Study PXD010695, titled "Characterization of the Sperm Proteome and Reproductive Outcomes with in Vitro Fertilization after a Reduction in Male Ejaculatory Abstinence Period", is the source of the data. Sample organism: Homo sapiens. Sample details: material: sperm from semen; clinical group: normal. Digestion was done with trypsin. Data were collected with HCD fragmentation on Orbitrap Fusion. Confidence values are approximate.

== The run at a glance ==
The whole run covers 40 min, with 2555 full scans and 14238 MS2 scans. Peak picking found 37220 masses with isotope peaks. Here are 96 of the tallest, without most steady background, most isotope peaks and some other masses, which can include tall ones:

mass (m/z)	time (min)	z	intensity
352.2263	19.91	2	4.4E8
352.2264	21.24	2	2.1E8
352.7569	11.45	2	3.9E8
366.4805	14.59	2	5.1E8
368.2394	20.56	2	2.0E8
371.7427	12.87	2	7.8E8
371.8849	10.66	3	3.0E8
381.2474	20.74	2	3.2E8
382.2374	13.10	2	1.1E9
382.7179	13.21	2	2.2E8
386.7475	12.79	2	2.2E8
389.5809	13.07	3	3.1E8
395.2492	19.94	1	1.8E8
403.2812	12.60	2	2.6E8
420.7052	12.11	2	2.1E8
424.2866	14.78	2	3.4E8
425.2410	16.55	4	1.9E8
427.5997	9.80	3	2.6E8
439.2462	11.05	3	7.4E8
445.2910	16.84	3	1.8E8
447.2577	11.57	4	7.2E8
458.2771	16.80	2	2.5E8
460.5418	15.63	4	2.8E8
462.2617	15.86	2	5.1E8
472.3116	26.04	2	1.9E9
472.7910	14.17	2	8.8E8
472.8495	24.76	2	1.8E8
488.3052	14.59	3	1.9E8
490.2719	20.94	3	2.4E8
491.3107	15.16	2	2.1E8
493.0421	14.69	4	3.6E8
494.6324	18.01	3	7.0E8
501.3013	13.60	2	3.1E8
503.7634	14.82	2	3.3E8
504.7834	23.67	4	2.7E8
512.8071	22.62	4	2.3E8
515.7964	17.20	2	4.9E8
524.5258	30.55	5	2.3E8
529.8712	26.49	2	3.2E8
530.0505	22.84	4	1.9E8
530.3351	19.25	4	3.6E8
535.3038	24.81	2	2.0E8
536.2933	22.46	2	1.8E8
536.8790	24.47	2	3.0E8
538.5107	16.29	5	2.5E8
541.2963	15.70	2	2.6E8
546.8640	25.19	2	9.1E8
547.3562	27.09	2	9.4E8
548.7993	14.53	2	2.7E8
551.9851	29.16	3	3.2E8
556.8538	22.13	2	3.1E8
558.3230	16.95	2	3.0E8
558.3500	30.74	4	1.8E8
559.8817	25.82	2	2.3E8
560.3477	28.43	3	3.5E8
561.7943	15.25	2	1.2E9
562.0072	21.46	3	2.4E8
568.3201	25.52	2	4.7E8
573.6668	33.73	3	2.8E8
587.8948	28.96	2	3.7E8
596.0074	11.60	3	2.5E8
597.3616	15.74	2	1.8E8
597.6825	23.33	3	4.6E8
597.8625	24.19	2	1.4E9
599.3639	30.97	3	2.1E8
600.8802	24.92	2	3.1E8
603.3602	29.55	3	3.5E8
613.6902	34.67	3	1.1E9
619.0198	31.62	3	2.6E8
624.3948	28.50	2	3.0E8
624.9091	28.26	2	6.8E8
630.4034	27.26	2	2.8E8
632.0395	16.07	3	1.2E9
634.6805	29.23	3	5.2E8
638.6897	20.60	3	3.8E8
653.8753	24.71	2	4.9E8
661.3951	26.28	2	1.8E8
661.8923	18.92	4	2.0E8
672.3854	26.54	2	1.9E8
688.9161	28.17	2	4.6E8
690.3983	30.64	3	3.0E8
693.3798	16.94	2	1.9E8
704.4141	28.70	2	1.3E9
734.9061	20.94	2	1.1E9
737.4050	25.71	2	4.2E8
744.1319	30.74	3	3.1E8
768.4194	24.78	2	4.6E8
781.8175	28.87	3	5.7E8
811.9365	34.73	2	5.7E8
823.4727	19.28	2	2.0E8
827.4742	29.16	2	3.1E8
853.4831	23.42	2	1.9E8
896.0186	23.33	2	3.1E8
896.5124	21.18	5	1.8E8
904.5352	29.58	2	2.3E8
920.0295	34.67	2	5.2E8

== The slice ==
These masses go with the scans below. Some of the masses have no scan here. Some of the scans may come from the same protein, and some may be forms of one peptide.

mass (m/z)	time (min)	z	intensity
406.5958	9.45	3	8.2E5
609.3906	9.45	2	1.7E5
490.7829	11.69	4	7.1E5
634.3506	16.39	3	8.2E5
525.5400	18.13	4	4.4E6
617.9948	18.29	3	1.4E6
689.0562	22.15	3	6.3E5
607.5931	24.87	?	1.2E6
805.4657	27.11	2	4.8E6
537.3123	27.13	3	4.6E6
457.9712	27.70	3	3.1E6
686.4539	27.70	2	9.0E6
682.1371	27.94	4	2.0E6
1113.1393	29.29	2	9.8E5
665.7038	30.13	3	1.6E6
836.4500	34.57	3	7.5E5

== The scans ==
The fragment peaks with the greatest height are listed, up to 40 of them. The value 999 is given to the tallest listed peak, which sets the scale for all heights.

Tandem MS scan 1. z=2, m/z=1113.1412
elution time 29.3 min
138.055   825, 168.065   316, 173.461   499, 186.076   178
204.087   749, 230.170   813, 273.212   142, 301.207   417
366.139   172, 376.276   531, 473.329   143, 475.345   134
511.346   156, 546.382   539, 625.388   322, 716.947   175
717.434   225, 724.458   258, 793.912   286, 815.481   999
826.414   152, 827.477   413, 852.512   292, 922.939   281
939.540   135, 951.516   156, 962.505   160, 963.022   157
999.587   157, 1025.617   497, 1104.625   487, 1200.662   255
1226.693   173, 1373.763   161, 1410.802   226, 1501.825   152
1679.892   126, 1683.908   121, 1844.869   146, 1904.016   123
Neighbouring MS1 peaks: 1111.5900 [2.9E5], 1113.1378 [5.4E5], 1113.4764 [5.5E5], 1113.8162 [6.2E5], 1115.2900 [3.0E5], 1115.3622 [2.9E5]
Ranking: {"(+229.16)-APLNVQFNSPLPGDAVK(+229.16)": "99%"}
Source protein: Filamin-B (FLNB, O75369)
Peak assignments: 376.276 -> y1, 475.345 -> y2, 546.382 -> y3, 815.481 -> y6, 1025.617 -> y8, 1226.693 -> y10, 1373.763 -> y11, 1501.825 -> y12, 301.207 -> b1, 511.346 -> b3, 625.388 -> b4, 724.458 -> b5, 852.512 -> b6, 999.587 -> b7, 1200.662 -> b9, 1410.802 -> b11, 1679.892 -> b14, 273.212 -> a1, 1104.625 -> prec-NH3^2, 230.170 -> whole tag

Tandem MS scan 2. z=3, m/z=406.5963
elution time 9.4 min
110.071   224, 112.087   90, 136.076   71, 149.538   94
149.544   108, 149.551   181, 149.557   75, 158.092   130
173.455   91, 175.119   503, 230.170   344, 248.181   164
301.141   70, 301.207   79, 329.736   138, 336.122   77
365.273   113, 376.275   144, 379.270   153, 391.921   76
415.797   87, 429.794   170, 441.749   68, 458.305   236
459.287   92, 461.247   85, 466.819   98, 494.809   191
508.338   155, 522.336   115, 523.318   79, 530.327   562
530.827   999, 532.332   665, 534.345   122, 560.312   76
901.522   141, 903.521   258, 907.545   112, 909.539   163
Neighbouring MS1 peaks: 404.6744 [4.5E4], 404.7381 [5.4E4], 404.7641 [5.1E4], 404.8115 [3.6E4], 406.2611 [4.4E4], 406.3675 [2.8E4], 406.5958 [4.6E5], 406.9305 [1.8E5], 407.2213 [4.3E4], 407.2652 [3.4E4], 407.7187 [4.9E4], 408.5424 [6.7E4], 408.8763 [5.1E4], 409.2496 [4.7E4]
Ranking: {"(+229.16)-AK(+229.16)VTGQR": "99%"}
Source protein: Filamin-B (FLNB, O75369)
Peak assignments: 175.119 -> y1, 461.247 -> y4, 560.312 -> y5, 459.287 -> y6^2, 301.207 -> b1, 329.736 -> b2^2, 379.270 -> b3^2, 429.794 -> b4^2, 458.305 -> b5^2, 522.336 -> b6^2, 158.092 -> y1-NH3, 112.087 -> R-NH3 immonium, 230.170 -> whole tag

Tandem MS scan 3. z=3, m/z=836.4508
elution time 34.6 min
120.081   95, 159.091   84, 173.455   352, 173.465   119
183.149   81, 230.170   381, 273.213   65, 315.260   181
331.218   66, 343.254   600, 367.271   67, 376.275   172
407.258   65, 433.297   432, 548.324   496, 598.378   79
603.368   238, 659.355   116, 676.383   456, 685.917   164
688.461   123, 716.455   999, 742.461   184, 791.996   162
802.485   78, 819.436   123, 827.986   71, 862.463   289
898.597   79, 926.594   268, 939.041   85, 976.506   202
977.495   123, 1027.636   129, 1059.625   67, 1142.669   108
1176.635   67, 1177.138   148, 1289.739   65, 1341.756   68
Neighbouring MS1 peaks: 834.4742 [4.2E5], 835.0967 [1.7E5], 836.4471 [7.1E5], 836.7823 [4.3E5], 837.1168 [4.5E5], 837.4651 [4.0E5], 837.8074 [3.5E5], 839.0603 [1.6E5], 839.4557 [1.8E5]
Ranking: {"(+229.16)-IPYLPITN(+0.98)FNQNWQDGK(+229.16)": "95%"}
Source protein: Filamin-B (FLNB, O75369)
Peak assignments: 376.275 -> y1, 433.297 -> y2, 548.324 -> y3, 676.383 -> y4, 862.463 -> y5, 976.506 -> y6, 343.254 -> b1, 603.368 -> b3, 716.455 -> b4, 926.594 -> b6, 1027.636 -> b7, 1142.669 -> b8, 1289.739 -> b9, 659.355 -> y4-NH3, 315.260 -> a1, 688.461 -> a4, 898.597 -> a6, 120.081 -> F immonium, 159.091 -> W immonium, 230.170 -> whole tag

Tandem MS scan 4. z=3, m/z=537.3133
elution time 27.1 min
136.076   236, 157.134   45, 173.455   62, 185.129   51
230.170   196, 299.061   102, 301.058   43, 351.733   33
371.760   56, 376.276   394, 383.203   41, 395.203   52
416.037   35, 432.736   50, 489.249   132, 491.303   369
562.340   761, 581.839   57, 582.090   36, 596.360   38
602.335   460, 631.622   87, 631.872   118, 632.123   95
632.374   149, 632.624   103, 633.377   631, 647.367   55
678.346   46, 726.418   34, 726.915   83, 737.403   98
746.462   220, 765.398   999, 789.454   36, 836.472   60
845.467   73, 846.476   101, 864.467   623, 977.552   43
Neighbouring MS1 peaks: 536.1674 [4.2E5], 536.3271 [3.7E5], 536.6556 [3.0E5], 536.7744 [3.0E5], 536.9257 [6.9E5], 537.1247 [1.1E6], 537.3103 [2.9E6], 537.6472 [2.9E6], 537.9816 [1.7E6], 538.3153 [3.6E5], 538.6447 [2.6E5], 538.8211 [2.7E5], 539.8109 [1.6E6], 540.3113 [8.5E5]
Ranking: {"(+229.16)-SGDLYVLAADK(+229.16)": "99%"}
Source protein: Isoleucine--tRNA ligase, mitochondrial (IARS2, Q9NSE4)
Peak assignments: 376.276 -> y1, 491.303 -> y2, 562.340 -> y3, 633.377 -> y4, 746.462 -> y5, 647.367 -> y10^2, 489.249 -> b3, 602.335 -> b4, 765.398 -> b5, 864.467 -> b6, 977.552 -> b7, 737.403 -> a5, 836.472 -> a6, 157.134 -> int LA-CO, 185.129 -> int LA, 136.076 -> Y immonium, 230.170 -> whole tag

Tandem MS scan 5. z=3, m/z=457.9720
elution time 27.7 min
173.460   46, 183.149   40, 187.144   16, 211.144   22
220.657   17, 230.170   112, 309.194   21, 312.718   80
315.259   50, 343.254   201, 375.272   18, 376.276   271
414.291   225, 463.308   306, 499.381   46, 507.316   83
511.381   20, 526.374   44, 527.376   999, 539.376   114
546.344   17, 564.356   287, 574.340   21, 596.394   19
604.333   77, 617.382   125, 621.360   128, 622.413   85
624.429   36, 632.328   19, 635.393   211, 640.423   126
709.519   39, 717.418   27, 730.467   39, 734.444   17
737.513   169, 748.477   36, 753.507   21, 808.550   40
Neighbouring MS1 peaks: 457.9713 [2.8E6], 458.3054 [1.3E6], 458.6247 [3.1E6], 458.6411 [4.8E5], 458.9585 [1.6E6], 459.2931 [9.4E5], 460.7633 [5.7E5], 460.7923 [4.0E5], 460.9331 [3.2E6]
Ranking: {"(+229.16)-IALPLATSK(+229.16)": "99%"}
Source protein: Outer dynein arm-docking complex subunit 3 (ODAD3, A5D8V7)
Peak assignments: 376.276 -> y1, 463.308 -> y2, 564.356 -> y3, 635.393 -> y4, 748.477 -> y5, 343.254 -> b1, 414.291 -> b2, 527.376 -> b3, 624.429 -> b4, 737.513 -> b5, 808.550 -> b6, 546.344 -> y3-H2O, 617.382 -> y4-H2O, 309.194 -> y4-H2O^2, 730.467 -> y5-H2O, 315.259 -> a1, 499.381 -> a3, 709.519 -> a5, 183.149 -> int LP-CO, 211.144 -> int LP, 230.170 -> whole tag
Apparently also in the isolation window: (+229.16)-IPVTLNMK(+229.16), charge 3, m/z 458.62; its peaks: 507.316 -> y2, 539.376 -> b3, 621.360 -> y3, 640.423 -> b4, 734.444 -> y4, 753.507 -> b5

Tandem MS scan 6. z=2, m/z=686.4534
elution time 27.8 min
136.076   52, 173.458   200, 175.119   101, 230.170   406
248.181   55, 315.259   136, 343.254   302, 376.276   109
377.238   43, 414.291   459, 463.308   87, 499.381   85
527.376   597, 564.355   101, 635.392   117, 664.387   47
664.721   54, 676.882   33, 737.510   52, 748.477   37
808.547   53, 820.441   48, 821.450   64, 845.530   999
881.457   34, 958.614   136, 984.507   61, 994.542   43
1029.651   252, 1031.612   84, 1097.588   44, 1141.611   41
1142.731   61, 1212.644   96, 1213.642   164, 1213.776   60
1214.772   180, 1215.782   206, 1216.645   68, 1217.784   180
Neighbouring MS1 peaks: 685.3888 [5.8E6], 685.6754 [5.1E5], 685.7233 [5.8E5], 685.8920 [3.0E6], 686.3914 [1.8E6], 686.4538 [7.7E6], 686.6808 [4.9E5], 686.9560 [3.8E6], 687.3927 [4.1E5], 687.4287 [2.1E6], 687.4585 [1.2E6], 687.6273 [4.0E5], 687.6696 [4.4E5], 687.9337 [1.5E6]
Same neutral mass as scan 5, at another charge and at about the same time. Shared peaks include scan 5's b3, b5, b6, y1, y2, y3, y4 and y5.
Ranking: {"(+229.16)-IALPLATSK(+229.16)": "99%"}
Source protein: Outer dynein arm-docking complex subunit 3 (ODAD3, A5D8V7)
Peak assignments: 376.276 -> y1, 463.308 -> y2, 564.355 -> y3, 635.392 -> y4, 748.477 -> y5, 845.530 -> y6, 958.614 -> y7, 1029.651 -> y8, 343.254 -> b1, 414.291 -> b2, 527.376 -> b3, 737.510 -> b5, 808.547 -> b6, 315.259 -> a1, 499.381 -> a3, 230.170 -> whole tag

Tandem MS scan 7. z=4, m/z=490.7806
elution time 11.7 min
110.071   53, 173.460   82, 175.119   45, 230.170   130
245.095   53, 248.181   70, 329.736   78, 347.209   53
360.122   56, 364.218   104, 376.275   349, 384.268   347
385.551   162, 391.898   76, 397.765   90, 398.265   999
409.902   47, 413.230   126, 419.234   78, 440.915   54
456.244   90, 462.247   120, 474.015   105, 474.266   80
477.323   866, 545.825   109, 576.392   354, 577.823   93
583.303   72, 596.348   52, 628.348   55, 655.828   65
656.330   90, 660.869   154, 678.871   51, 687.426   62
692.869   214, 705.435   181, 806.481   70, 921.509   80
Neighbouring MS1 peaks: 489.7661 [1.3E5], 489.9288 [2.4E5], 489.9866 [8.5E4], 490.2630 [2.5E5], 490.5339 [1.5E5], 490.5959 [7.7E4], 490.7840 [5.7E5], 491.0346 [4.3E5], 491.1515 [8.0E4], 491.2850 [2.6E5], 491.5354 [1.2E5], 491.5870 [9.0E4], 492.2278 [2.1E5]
Ranking: {"(+229.16)-AK(+229.16)HPM(+15.99)DTEVTK(+229.16)": "90%"}
Source protein: AP-2 complex subunit alpha-2 (AP2A2, O94973)
Peak assignments: 376.275 -> y1, 477.323 -> y2, 576.392 -> y3, 705.435 -> y4, 806.481 -> y5, 921.509 -> y6, 583.303 -> y8^2, 329.736 -> b2^2, 398.265 -> b3^2, 347.209 -> b5^3, 577.823 -> b6^2, 385.551 -> b6^3, 628.348 -> b7^2, 419.234 -> b7^3, 692.869 -> b8^2, 462.247 -> b8^3, 687.426 -> y4-H2O, 245.095 -> int PM(+15.99), 360.122 -> int PM(+15.99)D, 110.071 -> H immonium, 230.170 -> whole tag

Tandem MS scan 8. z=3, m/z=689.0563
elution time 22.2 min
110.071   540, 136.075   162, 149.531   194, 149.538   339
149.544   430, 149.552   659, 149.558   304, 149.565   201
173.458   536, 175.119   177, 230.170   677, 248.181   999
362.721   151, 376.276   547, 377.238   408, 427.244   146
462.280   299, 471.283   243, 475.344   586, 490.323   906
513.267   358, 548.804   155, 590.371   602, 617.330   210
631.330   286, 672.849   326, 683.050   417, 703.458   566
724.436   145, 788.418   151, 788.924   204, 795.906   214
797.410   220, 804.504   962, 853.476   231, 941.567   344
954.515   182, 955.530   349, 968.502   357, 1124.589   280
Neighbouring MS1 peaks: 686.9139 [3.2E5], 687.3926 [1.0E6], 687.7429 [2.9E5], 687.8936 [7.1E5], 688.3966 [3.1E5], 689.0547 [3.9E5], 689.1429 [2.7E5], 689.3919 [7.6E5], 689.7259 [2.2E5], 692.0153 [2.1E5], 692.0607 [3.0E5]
Ranking: {"(+229.16)-FIPHEN(+0.98)GVHTIDVK(+229.16)": "99%"}
Source protein: Filamin-B (FLNB, O75369)
Peak assignments: 376.276 -> y1, 475.344 -> y2, 590.371 -> y3, 703.458 -> y4, 804.504 -> y5, 941.567 -> y6, 471.283 -> y6^2, 788.418 -> y12^2, 377.238 -> b1, 490.323 -> b2, 724.436 -> b4, 362.721 -> b4^2, 853.476 -> b5, 427.244 -> b5^2, 968.502 -> b6, 513.267 -> b7^2, 1124.589 -> b8, 631.330 -> b9^2, 795.906 -> b12^2, 462.280 -> y6-H2O^2, 672.849 -> b10-H2O^2, 683.050 -> prec-H2O^3, 110.071 -> H immonium, 230.170 -> whole tag, 788.924 -> y12^2 isotope

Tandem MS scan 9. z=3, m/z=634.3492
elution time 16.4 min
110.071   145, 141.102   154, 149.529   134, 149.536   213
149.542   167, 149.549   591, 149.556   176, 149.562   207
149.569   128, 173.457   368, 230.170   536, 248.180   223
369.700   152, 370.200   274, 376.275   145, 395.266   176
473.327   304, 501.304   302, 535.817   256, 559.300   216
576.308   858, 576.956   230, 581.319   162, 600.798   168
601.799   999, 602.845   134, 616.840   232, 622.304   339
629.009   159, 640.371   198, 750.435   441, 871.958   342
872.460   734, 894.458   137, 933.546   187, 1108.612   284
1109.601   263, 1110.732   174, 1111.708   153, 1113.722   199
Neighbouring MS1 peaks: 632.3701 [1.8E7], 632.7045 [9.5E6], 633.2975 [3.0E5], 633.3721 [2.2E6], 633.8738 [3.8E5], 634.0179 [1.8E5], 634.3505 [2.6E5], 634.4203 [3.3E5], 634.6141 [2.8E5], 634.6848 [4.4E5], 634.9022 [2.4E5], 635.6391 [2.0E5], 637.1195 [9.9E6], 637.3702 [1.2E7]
Ranking: {"(+229.16)-NYDGK(+229.16)N(+0.98)NYPK(+229.16)": "35%"}
Source protein: Phosphopentomutase (PGM2, Q96G03), if the peptide is right
Peak assignments: 376.275 -> y1, 473.327 -> y2, 750.435 -> y4, 640.371 -> y7^2, 622.304 -> b3, 576.308 -> b6^2, 230.170 -> whole tag

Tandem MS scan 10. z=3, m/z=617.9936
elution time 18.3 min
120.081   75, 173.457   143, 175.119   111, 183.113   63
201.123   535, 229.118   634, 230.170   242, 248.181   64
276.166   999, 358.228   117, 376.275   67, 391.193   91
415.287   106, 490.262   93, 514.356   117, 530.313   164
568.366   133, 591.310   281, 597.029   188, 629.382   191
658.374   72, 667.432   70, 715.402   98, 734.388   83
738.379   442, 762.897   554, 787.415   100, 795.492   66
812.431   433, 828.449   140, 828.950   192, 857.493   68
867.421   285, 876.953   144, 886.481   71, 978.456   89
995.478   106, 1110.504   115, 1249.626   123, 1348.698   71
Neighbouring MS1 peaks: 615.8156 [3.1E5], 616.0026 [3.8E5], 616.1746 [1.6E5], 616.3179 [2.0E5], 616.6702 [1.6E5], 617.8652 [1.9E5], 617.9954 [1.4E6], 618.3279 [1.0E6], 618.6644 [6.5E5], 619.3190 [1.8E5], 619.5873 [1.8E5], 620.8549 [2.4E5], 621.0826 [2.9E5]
Ranking: {"VEVGK(+229.16)DQEFTVDTR": "99%"}
Source protein: Filamin-B (FLNB, O75369)
Peak assignments: 175.119 -> y1, 276.166 -> y2, 391.193 -> y3, 490.262 -> y4, 591.310 -> y5, 738.379 -> y6, 867.421 -> y7, 995.478 -> y8, 1110.504 -> y9, 734.388 -> y10^2, 762.897 -> y11^2, 812.431 -> y12^2, 876.953 -> y13^2, 229.118 -> b2, 857.493 -> b6, 978.456 -> y8-NH3, 201.123 -> a2, 415.287 -> int GK(+229.16), 514.356 -> int VGK(+229.16), 530.313 -> int GK(+229.16)D, 629.382 -> int VGK(+229.16)D, 658.374 -> int GK(+229.16)DQ, 120.081 -> F immonium, 230.170 -> whole tag

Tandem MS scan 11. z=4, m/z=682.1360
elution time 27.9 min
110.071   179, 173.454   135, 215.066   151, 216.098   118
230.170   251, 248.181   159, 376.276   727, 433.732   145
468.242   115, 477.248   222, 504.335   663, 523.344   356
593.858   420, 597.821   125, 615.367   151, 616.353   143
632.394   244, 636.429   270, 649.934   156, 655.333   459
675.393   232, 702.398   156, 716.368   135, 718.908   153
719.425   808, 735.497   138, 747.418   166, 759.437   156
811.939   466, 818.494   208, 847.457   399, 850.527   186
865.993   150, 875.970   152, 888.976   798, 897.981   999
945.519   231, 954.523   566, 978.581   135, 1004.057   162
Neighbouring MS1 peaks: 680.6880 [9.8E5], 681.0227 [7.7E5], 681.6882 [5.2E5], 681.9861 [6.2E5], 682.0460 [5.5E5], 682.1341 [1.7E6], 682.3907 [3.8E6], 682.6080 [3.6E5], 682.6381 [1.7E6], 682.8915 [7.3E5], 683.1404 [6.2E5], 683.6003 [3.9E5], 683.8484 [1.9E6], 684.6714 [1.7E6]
Ranking: {"(+229.16)-ELEDLK(+229.16)YSGEATLVSQQK(+229.16)": "99%"}
Source protein: Outer dynein arm-docking complex subunit 3 (ODAD3, A5D8V7)
Peak assignments: 376.276 -> y1, 504.335 -> y2, 632.394 -> y3, 719.425 -> y4, 818.494 -> y5, 716.368 -> b4, 593.858 -> b6^2, 675.393 -> b7^2, 718.908 -> b8^2, 747.418 -> b9^2, 811.939 -> b10^2, 847.457 -> b11^2, 897.981 -> b12^2, 954.523 -> b13^2, 1004.057 -> b14^2, 615.367 -> y3-NH3, 702.398 -> y4-NH3, 888.976 -> b12-H2O^2, 945.519 -> b13-H2O^2, 216.098 -> int SQ, 230.170 -> whole tag

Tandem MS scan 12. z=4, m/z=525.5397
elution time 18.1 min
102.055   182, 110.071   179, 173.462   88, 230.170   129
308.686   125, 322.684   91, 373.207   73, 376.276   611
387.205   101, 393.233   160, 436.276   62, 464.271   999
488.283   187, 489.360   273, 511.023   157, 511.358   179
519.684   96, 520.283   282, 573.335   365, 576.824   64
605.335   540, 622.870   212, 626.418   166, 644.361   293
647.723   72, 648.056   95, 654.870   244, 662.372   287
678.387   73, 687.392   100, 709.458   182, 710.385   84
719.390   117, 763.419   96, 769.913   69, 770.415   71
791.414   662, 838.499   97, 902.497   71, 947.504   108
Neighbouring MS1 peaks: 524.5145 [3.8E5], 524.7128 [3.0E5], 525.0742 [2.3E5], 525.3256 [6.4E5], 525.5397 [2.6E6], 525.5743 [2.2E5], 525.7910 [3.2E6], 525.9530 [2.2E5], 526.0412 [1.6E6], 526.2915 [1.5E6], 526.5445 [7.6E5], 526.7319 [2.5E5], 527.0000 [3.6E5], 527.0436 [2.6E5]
Ranking: {"(+229.16)-YAPTEVGLHEM(+15.99)HIK(+229.16)": "99%"}
Source protein: Filamin-B (FLNB, O75369)
Peak assignments: 376.276 -> y1, 489.360 -> y2, 626.418 -> y3, 902.497 -> y5, 520.283 -> y6^2, 576.824 -> y7^2, 605.335 -> y8^2, 654.870 -> y9^2, 719.390 -> y10^2, 769.913 -> y11^2, 393.233 -> b1, 464.271 -> b2, 662.372 -> b4, 791.414 -> b5, 947.504 -> b7, 709.458 -> y4-CH4SO, 838.499 -> y5-CH4SO, 488.283 -> y6-CH4SO^2, 573.335 -> y8-CH4SO^2, 622.870 -> y9-CH4SO^2, 687.392 -> y10-CH4SO^2, 710.385 -> y10-H2O^2, 644.361 -> b4-H2O, 436.276 -> a2, 763.419 -> a5, 102.055 -> E immonium, 110.071 -> H immonium, 230.170 -> whole tag, 770.415 -> y11^2 isotope

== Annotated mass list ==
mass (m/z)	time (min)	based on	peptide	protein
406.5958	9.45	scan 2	(+229.16)-AK(+229.16)VTGQR	FLNB
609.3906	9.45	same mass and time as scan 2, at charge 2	(+229.16)-AK(+229.16)VTGQR	FLNB
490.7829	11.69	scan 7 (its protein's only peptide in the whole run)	(+229.16)-AK(+229.16)HPM(+15.99)DTEVTK(+229.16)	AP2A2 (rests on one peptide)
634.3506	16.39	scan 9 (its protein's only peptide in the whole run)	(+229.16)-NYDGK(+229.16)N(+0.98)NYPK(+229.16) (only a guess)	PGM2, if the peptide is right (rests on one peptide)
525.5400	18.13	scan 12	(+229.16)-YAPTEVGLHEM(+15.99)HIK(+229.16)	FLNB
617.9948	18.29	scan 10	VEVGK(+229.16)DQEFTVDTR	FLNB
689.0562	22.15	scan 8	(+229.16)-FIPHEN(+0.98)GVHTIDVK(+229.16)	FLNB
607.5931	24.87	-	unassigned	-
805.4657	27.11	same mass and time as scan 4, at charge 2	(+229.16)-SGDLYVLAADK(+229.16)	IARS2
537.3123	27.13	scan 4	(+229.16)-SGDLYVLAADK(+229.16)	IARS2
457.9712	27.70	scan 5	(+229.16)-IALPLATSK(+229.16)	ODAD3
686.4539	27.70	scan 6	(+229.16)-IALPLATSK(+229.16)	ODAD3
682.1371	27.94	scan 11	(+229.16)-ELEDLK(+229.16)YSGEATLVSQQK(+229.16)	ODAD3
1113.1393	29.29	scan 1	(+229.16)-APLNVQFNSPLPGDAVK(+229.16)	FLNB
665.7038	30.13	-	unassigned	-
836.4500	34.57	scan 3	(+229.16)-IPYLPITN(+0.98)FNQNWQDGK(+229.16)	FLNB

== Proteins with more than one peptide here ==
- Scans 1, 2, 3, 8, 10 and 12: 6 peptides of Filamin-B (FLNB, O75369). These scans cover residues 153-169, 878-894, 956-969, 1788-1801, 2347-2360 and 2469-2475 of its 2602 residues.
- Scans 5, 6 and 11: 2 peptides of Outer dynein arm-docking complex subunit 3 (ODAD3, A5D8V7). These scans cover residues 412-429 and 546-554 of its 595 residues.